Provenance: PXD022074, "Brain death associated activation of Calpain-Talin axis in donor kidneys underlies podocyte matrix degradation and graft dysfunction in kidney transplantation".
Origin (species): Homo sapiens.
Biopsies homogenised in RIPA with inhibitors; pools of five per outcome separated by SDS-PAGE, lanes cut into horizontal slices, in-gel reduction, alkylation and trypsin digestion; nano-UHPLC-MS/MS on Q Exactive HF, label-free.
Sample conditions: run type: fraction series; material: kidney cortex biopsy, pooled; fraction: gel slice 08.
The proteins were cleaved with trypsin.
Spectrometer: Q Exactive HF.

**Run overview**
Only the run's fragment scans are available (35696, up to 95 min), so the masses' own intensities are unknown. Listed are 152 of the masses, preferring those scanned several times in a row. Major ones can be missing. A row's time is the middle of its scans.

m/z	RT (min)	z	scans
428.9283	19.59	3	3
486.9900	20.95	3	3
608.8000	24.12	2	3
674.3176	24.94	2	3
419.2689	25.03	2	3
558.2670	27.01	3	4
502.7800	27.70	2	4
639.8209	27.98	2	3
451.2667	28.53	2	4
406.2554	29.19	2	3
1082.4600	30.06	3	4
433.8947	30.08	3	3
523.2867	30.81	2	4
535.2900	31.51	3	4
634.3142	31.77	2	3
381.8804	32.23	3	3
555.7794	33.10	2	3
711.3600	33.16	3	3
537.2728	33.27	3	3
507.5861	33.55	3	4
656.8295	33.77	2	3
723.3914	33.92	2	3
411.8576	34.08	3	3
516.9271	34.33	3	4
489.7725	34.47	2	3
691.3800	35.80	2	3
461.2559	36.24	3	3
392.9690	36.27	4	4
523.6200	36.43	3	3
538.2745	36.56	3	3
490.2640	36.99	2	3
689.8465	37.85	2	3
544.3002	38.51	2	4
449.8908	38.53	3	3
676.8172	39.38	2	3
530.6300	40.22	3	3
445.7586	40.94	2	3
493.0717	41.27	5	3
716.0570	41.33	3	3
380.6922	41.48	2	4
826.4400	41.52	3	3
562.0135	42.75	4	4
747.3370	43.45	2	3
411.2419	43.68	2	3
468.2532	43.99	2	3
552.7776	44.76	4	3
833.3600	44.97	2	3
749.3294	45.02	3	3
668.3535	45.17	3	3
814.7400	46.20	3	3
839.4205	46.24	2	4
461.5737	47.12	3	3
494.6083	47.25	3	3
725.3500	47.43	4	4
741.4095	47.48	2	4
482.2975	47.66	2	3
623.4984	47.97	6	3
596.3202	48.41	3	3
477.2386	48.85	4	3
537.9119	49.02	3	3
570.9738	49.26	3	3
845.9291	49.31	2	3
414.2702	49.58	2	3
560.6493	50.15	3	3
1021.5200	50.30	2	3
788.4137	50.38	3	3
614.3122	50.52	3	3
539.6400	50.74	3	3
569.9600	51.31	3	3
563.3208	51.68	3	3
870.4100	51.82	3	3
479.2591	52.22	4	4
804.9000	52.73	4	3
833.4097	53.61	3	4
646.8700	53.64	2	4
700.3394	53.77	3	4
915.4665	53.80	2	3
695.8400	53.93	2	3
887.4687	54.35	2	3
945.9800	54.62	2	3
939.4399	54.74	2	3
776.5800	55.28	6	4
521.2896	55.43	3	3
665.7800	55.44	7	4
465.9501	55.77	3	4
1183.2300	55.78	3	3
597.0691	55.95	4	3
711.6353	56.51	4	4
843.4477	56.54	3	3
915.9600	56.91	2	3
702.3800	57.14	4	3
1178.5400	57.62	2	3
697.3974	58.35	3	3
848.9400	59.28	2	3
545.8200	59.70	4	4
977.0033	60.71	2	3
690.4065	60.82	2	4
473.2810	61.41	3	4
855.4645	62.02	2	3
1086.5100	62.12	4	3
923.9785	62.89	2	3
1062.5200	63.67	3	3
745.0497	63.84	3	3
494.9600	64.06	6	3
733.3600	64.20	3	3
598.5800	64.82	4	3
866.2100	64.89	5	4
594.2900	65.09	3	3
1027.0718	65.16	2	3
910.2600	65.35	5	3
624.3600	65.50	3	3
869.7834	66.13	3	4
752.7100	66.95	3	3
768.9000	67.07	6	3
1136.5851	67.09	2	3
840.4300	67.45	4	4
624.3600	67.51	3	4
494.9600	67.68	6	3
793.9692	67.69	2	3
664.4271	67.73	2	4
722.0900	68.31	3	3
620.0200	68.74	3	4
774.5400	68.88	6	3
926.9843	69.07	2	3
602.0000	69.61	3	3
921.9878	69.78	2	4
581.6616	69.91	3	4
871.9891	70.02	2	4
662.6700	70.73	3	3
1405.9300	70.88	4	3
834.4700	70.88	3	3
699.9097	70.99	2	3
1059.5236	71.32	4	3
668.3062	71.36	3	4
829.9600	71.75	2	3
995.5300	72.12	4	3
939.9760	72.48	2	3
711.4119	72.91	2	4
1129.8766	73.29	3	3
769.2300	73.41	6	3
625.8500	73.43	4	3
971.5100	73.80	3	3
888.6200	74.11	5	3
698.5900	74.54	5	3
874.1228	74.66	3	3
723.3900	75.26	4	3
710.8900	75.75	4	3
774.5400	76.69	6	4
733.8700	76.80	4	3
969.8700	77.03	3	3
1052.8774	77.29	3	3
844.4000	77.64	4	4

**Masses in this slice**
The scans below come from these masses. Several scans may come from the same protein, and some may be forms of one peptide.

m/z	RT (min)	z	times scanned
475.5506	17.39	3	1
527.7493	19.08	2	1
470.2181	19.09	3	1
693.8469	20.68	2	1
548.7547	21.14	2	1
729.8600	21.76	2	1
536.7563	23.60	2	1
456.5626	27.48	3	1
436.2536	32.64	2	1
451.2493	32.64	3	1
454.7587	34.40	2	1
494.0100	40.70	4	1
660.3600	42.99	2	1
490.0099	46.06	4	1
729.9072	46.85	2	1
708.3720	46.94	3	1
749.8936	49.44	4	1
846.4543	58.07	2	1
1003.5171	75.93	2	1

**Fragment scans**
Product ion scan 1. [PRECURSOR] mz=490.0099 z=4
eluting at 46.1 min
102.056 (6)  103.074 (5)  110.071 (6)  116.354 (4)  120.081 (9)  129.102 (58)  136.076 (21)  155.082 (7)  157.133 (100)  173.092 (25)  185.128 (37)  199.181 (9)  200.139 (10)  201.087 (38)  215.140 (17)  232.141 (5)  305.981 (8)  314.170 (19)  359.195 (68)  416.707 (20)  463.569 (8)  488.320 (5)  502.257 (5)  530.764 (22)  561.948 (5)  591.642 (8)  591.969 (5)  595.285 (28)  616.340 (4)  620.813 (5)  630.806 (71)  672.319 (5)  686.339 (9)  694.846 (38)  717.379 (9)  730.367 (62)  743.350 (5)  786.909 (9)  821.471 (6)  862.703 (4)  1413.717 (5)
Match: ALAEIAKAELDDTPMRGR
Reliability: confident, 99%
Source protein: Splicing factor, proline- and glutamine-rich (SFPQ, P23246)
Ions assigned:
E immonium 102.056
a2 157.133
internal AE-CO 173.092
b2 185.128
internal AK 200.139
internal AE 201.087
y2 232.141
internal LAE 314.170
y6++ 359.195
y7++ 416.707
y12+++ 463.569
y4-NH3 502.257
y9++ 530.764
y16+++ 591.642
y10++ 595.285
y5 616.340
b12++ 620.813
y11++ 630.806
y12-NH3++ 686.339
y12++ 694.846
y6 717.379
y13++ 730.367
y14++ 786.909

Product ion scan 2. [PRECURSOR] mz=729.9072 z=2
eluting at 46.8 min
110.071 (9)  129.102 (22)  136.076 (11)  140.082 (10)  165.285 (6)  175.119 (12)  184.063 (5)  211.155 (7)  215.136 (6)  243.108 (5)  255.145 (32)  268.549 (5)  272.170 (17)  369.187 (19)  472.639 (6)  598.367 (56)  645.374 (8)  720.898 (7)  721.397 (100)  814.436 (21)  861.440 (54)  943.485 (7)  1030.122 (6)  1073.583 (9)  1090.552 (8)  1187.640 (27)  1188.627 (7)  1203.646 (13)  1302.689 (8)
Match: RVLFETDLVNPR
Reliability: confident, 99%
Source protein: Nidogen-1 (NID1, P14543)
Ions assigned:
y1 175.119
y2-NH3 255.145
y2 272.170
y3-NH3 369.187
y5 598.367
b5 645.374
precursor-H2O++ 720.898
precursor-NH3++ 721.397
y7 814.436
b7 861.440
y8 943.485
b9 1073.583
y9 1090.552
b10 1187.640
y10 1203.646
y11 1302.689

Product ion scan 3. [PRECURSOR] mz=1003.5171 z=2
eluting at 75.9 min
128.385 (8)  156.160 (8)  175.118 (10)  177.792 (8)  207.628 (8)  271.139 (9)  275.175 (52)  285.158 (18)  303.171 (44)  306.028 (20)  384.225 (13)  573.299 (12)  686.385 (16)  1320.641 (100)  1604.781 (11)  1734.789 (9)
Match: [+42.0106]-LFVGNLPADITEDEFKR
Reliability: unlikely, 35%
Source protein: Splicing factor, proline- and glutamine-rich (SFPQ, P23246), if the peptide is right
Ions assigned:
y1 175.118
internal VGN 271.139
a2 275.175
b2-H2O 285.158
b2 303.171
b3-H2O 384.225
b5 573.299
b6 686.385
y11 1320.641
y14 1604.781

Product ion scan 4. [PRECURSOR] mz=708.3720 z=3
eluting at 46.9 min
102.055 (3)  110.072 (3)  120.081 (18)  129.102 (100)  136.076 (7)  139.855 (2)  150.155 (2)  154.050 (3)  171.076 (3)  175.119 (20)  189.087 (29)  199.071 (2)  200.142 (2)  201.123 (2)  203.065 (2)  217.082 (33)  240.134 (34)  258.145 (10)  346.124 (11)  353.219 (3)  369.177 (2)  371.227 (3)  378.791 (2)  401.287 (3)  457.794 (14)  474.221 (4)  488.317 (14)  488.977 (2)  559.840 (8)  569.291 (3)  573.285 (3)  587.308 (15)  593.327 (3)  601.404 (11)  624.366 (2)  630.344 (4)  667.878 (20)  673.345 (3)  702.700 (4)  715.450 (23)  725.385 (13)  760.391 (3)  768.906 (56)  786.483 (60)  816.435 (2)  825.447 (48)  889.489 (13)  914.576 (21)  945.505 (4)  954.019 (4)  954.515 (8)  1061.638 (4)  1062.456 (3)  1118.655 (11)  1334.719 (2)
Match: SEEKISDSEGFKANLSLLR
Reliability: confident, 99%
Source protein: Splicing factor, proline- and glutamine-rich (SFPQ, P23246)
Ions assigned:
E immonium 102.055
F immonium 120.081
y1 175.119
a2 189.087
b2-H2O 199.071
internal IS 201.123
internal SD 203.065
b2 217.082
internal EK-H2O 240.134
internal EK 258.145
b3 346.124
internal EKI-H2O 353.219
internal EKI 371.227
y3 401.287
y8++ 457.794
b4 474.221
y4 488.317
y10++ 559.840
b5-H2O 569.291
b5 587.308
y5 601.404
y11++ 624.366
y12++ 667.878
precursor-NH3+++ 702.700
y6 715.450
y13++ 725.385
y14-NH3++ 760.391
y14++ 768.906
y7 786.483
y15-H2O++ 816.435
y15++ 825.447
y16++ 889.489
y8 914.576
y17-NH3++ 945.505
y17++ 954.019
y17++ isotope 954.515
y9 1061.638
b10 1062.456
y10 1118.655
y12 1334.719

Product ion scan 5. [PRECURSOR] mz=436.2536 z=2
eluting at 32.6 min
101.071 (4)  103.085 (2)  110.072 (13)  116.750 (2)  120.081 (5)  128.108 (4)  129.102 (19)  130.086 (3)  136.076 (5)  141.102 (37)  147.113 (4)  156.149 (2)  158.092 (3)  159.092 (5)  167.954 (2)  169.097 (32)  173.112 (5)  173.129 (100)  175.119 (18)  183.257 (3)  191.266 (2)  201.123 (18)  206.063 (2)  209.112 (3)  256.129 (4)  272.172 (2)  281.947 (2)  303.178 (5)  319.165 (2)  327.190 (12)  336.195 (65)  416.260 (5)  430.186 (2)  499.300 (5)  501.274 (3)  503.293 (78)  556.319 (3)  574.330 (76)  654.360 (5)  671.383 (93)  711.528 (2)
Match: SLPASLQR
Reliability: confident, 99%
Source protein: Solute carrier family 22 member 2 (SLC22A2, O15244)
Ions assigned:
Q immonium 101.071
internal PA-CO 141.102
y1-NH3 158.092
internal PA 169.097
a2 173.129
y1 175.119
b2 201.123
internal PAS 256.129
y2 303.178
y6-H2O++ 327.190
y6++ 336.195
y3 416.260
y4 503.293
y5-H2O 556.319
y5 574.330
y6-NH3 654.360
y6 671.383

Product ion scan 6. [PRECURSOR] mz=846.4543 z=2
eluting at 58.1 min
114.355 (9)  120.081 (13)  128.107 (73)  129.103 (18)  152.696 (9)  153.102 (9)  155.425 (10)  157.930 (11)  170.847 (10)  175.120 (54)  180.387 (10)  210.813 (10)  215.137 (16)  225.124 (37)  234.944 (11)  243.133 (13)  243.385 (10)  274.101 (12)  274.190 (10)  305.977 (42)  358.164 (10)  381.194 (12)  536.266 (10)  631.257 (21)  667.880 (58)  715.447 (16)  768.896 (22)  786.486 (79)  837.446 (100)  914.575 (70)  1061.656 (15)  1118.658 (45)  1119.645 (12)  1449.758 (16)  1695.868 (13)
Relative to scan 4, the neutral mass is about 431.20 Da lighter. Recurring here: that scan's y1, y6, y7, y8, y9, y10, y12++ and y14++. Moved by the same mass: scan 4's b10 to 631.257 (b6 here).
Match: [+42.0106]-ISDSEGFKANLSLLR
Reliability: probable, 85%
Source protein: Splicing factor, proline- and glutamine-rich (SFPQ, P23246)
Ions assigned:
F immonium 120.081
a1 128.107
y1 175.120
a2 215.137
b2-H2O 225.124
b2 243.133
internal SEG 274.101
b3 358.164
b6 631.257
y12++ 667.880
y6 715.447
y14++ 768.896
y7 786.486
precursor-H2O++ 837.446
y8 914.575
y9 1061.656
y10 1118.658
y13 1449.758

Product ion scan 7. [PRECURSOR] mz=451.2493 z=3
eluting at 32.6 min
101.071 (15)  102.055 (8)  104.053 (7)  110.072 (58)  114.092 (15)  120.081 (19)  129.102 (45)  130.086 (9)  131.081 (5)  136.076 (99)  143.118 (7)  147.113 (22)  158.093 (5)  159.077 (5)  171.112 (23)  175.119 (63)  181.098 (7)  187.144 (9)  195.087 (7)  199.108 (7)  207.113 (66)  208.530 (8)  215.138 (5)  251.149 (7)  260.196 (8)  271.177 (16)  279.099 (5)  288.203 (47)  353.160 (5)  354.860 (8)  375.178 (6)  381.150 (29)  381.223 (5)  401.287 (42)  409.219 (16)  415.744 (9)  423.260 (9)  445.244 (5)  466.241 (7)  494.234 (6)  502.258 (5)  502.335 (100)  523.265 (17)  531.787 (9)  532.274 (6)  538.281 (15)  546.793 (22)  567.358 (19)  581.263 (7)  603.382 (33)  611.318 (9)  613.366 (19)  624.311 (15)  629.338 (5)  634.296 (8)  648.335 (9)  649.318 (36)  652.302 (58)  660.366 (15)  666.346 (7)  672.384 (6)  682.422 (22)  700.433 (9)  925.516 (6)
Match: ASLHGGEPTTIIR
Reliability: confident, 99%
Source protein: Nidogen-1 (NID1, P14543)
Ions assigned:
E immonium 102.055
H immonium 110.072
a2 131.081
y1-NH3 158.093
b2 159.077
internal PT-CO 171.112
y1 175.119
internal PT-H2O 181.098
internal TI-CO 187.144
internal HG 195.087
internal PT 199.108
internal TI 215.138
internal LH 251.149
y2-NH3 271.177
y2 288.203
b8++ 375.178
internal HGGE 381.150
a4 381.223
y3 401.287
b4 409.219
precursor-H2O+++ 445.244
b5 466.241
y4 502.335
b6 523.265
y10-H2O++ 531.787
y5 603.382
a7 624.311
b7-H2O 634.296
b7 652.302
y6-H2O 682.422
y6 700.433
y9-H2O 925.516

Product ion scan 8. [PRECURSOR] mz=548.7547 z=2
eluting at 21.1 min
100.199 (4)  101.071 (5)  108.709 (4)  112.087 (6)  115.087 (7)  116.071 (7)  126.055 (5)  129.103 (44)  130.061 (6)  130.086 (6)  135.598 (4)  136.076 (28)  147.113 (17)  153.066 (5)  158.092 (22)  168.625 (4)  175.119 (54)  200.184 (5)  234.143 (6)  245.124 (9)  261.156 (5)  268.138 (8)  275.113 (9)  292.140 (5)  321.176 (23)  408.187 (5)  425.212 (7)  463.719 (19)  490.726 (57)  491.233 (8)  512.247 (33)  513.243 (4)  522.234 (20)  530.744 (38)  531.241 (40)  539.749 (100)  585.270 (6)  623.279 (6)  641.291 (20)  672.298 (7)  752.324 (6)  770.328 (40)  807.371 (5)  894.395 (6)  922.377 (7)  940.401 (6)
Match: [+42.0106]-QREESYSR
Reliability: probable, 90%
Source protein: Splicing factor, proline- and glutamine-rich (SFPQ, P23246)
Ions assigned:
Q immonium 101.071
R-NH3 immonium 112.087
Y immonium 136.076
y1-NH3 158.092
y1 175.119
y2-NH3 245.124
y3-NH3 408.187
y3 425.212
y7++ 463.719
y4 512.247
precursor-H2O++ 539.749
b4 585.270
y5-H2O 623.279
y5 641.291
b5 672.298
y6-H2O 752.324
y6 770.328
a7 894.395
b7 922.377

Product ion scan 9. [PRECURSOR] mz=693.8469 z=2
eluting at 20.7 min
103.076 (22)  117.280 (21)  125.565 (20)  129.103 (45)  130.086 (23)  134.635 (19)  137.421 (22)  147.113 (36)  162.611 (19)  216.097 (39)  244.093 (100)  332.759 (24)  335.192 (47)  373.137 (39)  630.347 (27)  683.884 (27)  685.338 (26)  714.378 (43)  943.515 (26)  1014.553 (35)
Match: NEEATKHLETSK
Reliability: confident, 99%
Source protein: RNA-binding protein FXR2 (FXR2, P51116)
Ions assigned:
y1-H2O 129.103
y1-NH3 130.086
y1 147.113
a2 216.097
b2 244.093
y3 335.192
b3 373.137
precursor-NH3++ 685.338
y6 714.378
y8 943.515
y9 1014.553

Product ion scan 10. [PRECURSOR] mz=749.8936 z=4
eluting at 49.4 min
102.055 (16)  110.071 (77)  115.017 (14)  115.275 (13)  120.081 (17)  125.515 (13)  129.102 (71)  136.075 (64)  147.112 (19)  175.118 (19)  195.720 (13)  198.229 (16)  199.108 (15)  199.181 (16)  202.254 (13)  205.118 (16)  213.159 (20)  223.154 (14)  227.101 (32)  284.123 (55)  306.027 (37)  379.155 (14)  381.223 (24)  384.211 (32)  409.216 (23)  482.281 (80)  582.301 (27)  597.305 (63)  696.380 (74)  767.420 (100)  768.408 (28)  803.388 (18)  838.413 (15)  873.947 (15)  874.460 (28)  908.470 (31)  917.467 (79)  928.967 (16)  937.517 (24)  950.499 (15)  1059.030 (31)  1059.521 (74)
Match: ASLHGGEPTTIIRQDLGSPEGIAVDHLGR
Reliability: probable, 90%
Source protein: Nidogen-1 (NID1, P14543)
Ions assigned:
E immonium 102.055
H immonium 110.071
y1 175.118
internal PT 199.108
internal EP 227.101
internal GEP 284.123
a4 381.223
y7++ 384.211
b4 409.216
y4 482.281
y11++ 582.301
y5 597.305
y6 696.380
y7 767.420
y15++ 768.408
b17++ 873.947
b18-H2O++ 908.470
b18++ 917.467
y9 937.517
b21++ 1059.030

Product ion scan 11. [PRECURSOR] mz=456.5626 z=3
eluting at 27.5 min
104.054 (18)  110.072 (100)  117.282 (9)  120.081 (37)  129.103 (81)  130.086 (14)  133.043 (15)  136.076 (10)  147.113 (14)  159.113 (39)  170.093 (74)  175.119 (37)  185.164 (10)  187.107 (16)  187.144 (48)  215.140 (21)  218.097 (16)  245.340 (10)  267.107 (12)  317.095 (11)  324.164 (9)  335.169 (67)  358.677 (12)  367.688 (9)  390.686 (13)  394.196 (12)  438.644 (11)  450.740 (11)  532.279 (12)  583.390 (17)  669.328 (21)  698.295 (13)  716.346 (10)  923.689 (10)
Match: unidentified

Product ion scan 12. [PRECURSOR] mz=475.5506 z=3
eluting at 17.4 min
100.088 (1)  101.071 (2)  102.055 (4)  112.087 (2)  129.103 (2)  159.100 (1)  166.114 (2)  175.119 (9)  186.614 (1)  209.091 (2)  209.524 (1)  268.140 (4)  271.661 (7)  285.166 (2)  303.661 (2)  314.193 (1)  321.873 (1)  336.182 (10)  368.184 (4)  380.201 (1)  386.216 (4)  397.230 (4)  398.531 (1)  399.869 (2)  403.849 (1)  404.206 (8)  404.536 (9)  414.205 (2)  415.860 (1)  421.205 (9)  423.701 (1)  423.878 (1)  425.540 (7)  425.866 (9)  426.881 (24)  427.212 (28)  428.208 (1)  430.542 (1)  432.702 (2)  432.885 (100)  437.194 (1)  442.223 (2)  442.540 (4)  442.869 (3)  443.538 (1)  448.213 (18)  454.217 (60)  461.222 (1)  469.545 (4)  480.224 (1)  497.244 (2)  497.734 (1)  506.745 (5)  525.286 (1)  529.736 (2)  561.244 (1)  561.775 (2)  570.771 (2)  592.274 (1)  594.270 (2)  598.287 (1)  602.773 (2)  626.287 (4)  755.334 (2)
Match: QREM[+15.9949]EEQM[+15.9949]RR
Reliability: probable, 90%
Source protein: Splicing factor, proline- and glutamine-rich (SFPQ, P23246)
Ions assigned:
a1 101.071
E immonium 102.055
R-NH3 immonium 112.087
y2++ 166.114
y1 175.119
b2-NH3 268.140
y4-CH4SO++ 271.661
b2 285.166
y4++ 303.661
y2-NH3 314.193
y5-CH4SO++ 336.182
y5++ 368.184
a3 386.216
b3 414.205
y6-H2O++ 423.701
y6++ 432.702
precursor-CH4SO+++ 454.217
y3-NH3 461.222
precursor-H2O+++ 469.545
b4-CH4SO 497.244
b4 561.244
b5-CH4SO 626.287
b6-CH4SO 755.334

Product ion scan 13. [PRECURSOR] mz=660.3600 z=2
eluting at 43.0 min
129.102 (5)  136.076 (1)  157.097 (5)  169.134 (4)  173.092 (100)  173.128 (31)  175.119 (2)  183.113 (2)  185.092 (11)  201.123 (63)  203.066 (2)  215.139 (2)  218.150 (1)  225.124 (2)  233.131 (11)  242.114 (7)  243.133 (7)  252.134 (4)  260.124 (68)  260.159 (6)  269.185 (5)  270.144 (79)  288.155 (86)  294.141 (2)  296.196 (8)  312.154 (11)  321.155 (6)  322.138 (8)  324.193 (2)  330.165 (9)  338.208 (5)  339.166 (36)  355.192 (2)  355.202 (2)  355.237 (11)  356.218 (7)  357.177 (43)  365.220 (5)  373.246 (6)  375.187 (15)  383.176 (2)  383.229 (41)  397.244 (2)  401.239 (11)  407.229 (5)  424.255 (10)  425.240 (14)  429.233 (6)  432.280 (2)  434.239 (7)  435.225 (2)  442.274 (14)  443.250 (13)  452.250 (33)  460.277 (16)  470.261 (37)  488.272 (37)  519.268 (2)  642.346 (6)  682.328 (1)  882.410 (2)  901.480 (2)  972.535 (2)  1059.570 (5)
Match: none found

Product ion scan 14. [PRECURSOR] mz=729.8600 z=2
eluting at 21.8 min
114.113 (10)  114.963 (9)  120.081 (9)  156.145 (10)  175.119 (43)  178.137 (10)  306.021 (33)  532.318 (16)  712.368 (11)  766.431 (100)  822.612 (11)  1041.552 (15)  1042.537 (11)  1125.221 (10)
Match: ETDAFQPHKQTR with an M+1 precursor
Reliability: probable, 85%
Source protein: Nidogen-1 (NID1, P14543)
Ions assigned:
F immonium 120.081
y1 175.119
y4 532.318
y6 766.431
y8 1041.552

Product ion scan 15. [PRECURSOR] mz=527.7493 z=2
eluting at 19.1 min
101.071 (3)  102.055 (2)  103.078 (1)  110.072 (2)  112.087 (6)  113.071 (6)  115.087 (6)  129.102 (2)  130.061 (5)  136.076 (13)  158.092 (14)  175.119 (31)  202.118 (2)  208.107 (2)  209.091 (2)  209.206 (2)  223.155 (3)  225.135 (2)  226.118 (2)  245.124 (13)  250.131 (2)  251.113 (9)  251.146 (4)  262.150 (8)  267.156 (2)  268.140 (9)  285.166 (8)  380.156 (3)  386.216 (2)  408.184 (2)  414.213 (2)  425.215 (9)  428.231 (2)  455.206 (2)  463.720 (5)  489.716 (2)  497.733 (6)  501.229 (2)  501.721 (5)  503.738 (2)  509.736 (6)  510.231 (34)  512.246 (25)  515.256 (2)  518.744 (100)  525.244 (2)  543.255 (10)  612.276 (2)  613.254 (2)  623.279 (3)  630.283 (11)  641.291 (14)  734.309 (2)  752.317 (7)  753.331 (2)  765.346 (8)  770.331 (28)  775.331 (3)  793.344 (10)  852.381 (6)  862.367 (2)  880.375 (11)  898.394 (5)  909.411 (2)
Against scan 8, the neutral mass is about 42.01 Da lighter. The peaks in common include that scan's y1, y3, y4, y5, y6 and y7++. Moved by the same mass: that scan's b4 to 543.255, b5 to 630.283, b7 to 880.375.
Match: QREESYSR
Reliability: confident, 99%
Source protein: Splicing factor, proline- and glutamine-rich (SFPQ, P23246)
Ions assigned:
a1 101.071
E immonium 102.055
R-NH3 immonium 112.087
Y immonium 136.076
y1-NH3 158.092
y1 175.119
y2-NH3 245.124
y2 262.150
b2-H2O 267.156
b2-NH3 268.140
b2 285.166
a3 386.216
y3-NH3 408.184
b3 414.213
y3 425.215
y7-NH3++ 455.206
y7++ 463.720
y4 512.246
a4 515.256
precursor-H2O++ 518.744
b4-H2O 525.244
b4 543.255
b5-H2O 612.276
b5-NH3 613.254
y5-H2O 623.279
b5 630.283
y5 641.291
y6-H2O 752.317
y6 770.331
b6-H2O 775.331
b6 793.344
a7 852.381
b7-H2O 862.367
b7 880.375
y7-NH3 909.411

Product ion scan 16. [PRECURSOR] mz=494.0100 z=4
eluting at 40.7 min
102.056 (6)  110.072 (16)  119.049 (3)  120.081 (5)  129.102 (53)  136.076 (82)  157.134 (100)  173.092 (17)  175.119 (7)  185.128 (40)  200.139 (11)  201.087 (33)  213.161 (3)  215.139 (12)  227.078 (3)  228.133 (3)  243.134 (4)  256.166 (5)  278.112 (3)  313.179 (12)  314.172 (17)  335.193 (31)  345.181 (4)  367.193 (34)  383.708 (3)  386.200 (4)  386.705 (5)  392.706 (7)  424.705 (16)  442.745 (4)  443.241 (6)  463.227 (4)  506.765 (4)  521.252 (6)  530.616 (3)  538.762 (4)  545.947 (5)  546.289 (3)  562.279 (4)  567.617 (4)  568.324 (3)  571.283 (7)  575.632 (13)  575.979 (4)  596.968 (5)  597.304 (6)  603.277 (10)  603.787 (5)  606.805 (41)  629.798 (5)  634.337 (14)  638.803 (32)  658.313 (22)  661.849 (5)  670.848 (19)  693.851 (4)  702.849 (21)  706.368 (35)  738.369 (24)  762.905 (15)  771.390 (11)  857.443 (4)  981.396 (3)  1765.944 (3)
Compared with scan 1, the neutral mass is about 16.00 Da heavier. Shared peaks include scan 1's b2. Shifted by that mass, divided by the ion's charge: that scan's y6++ to 367.193, y7++ to 424.705, y9++ to 538.762, y10++ to 603.277, y11++ to 638.803.
Match: ALAEIAKAELDDTPM[+15.9949]RGR
Reliability: confident, 99%
Source protein: Splicing factor, proline- and glutamine-rich (SFPQ, P23246)
Ions assigned:
E immonium 102.056
a2 157.134
y1 175.119
b2 185.128
b3 256.166
internal LAE 314.172
y6-CH4SO++ 335.193
y6++ 367.193
y7-CH4SO++ 392.706
y7++ 424.705
y9-CH4SO++ 506.765
y9++ 538.762
y10-CH4SO++ 571.283
y16+++ 596.968
y16+++ isotope 597.304
y10++ 603.277
y11-CH4SO++ 606.805
y11-H2O++ 629.798
y11++ 638.803
y12-CH4SO++ 670.848
y12-H2O++ 693.851
y12++ 702.849
y13-CH4SO++ 706.368
y13++ 738.369

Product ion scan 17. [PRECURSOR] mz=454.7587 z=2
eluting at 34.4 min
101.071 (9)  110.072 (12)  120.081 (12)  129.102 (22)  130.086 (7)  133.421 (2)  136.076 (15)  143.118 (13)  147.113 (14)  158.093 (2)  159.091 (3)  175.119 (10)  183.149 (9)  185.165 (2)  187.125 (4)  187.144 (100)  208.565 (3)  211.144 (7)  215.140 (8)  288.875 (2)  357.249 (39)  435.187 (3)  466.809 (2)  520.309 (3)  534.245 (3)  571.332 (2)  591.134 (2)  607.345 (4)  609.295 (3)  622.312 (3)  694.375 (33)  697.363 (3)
Match: TLSSYPIK
Reliability: confident, 99%
Source protein: Acyl-coenzyme A synthetase ACSM2B, mitochondrial (ACSM2B, Q68CK6) (or a close relative)
Ions assigned:
y1-H2O 129.102
y1-NH3 130.086
Y immonium 136.076
y1 147.113
internal PI-CO 183.149
a2 187.144
internal PI 211.144
b2 215.140
y3 357.249
internal SSYP 435.187
y4 520.309
y5 607.345
y6 694.375

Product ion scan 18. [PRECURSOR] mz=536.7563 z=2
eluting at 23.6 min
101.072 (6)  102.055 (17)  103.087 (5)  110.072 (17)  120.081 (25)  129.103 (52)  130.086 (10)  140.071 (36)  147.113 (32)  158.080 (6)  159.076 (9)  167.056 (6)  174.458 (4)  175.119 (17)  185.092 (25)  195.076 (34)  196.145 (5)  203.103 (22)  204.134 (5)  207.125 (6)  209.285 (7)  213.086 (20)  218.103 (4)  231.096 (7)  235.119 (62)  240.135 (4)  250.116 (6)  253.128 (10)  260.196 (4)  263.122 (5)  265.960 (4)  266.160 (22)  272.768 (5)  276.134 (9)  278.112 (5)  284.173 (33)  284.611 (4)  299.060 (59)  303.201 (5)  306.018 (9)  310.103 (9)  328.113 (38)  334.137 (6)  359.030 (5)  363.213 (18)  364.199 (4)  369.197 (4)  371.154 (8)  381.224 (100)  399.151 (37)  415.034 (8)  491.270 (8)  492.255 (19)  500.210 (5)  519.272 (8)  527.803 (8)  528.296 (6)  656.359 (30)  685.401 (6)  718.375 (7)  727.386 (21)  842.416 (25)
Match: ETDAFQPHK
Reliability: confident, 99%
Source protein: Nidogen-1 (NID1, P14543)
Ions assigned:
Q immonium 101.072
a1 102.055
H immonium 110.072
F immonium 120.081
y1-H2O 129.103
y1-NH3 130.086
y1 147.113
a2 203.103
internal PH-CO 207.125
b2-H2O 213.086
b2 231.096
internal PH 235.119
y2-H2O 266.160
internal FQ 276.134
y2 284.173
b3-H2O 328.113
internal DAF 334.137
y3-H2O 363.213
y6++ 364.199
y3 381.224
b4-H2O 399.151
y4-H2O 491.270
y4-NH3 492.255
y5 656.359
y6 727.386
y7 842.416

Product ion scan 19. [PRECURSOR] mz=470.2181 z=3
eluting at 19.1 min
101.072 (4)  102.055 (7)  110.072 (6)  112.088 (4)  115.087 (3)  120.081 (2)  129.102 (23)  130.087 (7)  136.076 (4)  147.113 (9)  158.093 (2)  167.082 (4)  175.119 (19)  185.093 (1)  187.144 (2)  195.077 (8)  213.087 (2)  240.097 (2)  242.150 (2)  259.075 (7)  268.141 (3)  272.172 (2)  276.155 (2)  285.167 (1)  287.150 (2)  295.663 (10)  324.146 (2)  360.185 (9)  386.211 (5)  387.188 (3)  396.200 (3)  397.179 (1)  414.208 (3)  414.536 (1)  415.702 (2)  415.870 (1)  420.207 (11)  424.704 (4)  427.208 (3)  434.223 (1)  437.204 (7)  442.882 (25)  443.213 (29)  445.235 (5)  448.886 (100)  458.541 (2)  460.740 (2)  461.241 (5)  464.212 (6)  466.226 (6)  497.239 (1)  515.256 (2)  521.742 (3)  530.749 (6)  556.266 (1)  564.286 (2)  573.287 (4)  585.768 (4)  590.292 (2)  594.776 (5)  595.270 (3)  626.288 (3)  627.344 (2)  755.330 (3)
Relative to scan 12, the neutral mass is about 16.00 Da lighter. Recurring here: scan 12's b2, b3 and y1. Moved by the same mass, divided by the ion's charge: scan 12's y4++ to 295.663, y5++ to 360.185, y6++ to 424.704.
Match: QREM[+15.9949]EEQMRR
Reliability: confident, 99%
Source protein: Splicing factor, proline- and glutamine-rich (SFPQ, P23246)
Ions assigned:
a1 101.072
E immonium 102.055
R-NH3 immonium 112.088
y1-NH3 158.093
y1 175.119
b2-NH3 268.141
b2 285.167
y4-NH3++ 287.150
y4++ 295.663
y5++ 360.185
a3 386.211
b3-H2O 396.200
b3-NH3 397.179
b3 414.208
y6-H2O++ 415.702
y6++ 424.704
y3-NH3 445.235
precursor-CH4SO+++ 448.886
precursor-H2O+++ 464.212
y4-NH3 573.287
b5-CH4SO 626.288
b6-CH4SO 755.330

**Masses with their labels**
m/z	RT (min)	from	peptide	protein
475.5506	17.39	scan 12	QREM[+15.9949]EEQM[+15.9949]RR	SFPQ
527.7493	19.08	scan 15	QREESYSR	SFPQ
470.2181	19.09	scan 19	QREM[+15.9949]EEQMRR	SFPQ
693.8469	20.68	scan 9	NEEATKHLETSK	FXR2
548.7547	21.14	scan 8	[+42.0106]-QREESYSR	SFPQ
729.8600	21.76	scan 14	ETDAFQPHKQTR with an M+1 precursor	NID1
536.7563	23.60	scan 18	ETDAFQPHK	NID1
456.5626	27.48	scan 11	unknown	-
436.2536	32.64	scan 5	SLPASLQR	SLC22A2
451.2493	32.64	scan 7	ASLHGGEPTTIIR	NID1
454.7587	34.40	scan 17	TLSSYPIK	ACSM2B (or a close relative)
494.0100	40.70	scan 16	ALAEIAKAELDDTPM[+15.9949]RGR	SFPQ
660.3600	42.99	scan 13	unknown	-
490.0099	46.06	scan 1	ALAEIAKAELDDTPMRGR	SFPQ
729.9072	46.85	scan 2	RVLFETDLVNPR	NID1
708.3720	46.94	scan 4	SEEKISDSEGFKANLSLLR	SFPQ
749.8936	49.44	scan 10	ASLHGGEPTTIIRQDLGSPEGIAVDHLGR	NID1
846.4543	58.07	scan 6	[+42.0106]-ISDSEGFKANLSLLR	SFPQ
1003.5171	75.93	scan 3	[+42.0106]-LFVGNLPADITEDEFKR (only a guess)	SFPQ, if the peptide is right

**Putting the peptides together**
- Scans 1, 4, 6, 8, 12, 15, 16 and 19: 5 peptides of Splicing factor, proline- and glutamine-rich (SFPQ, P23246). These scans cover residues 268-286, 343-360 and 582-599 of its 707 residues. Scan 3 may belong here too.
- Scans 2, 7, 10, 14 and 18: 5 peptides of Nidogen-1 (NID1, P14543). These scans cover residues 1005-1033, 1056-1067 and 1183-1194 of its 1247 residues.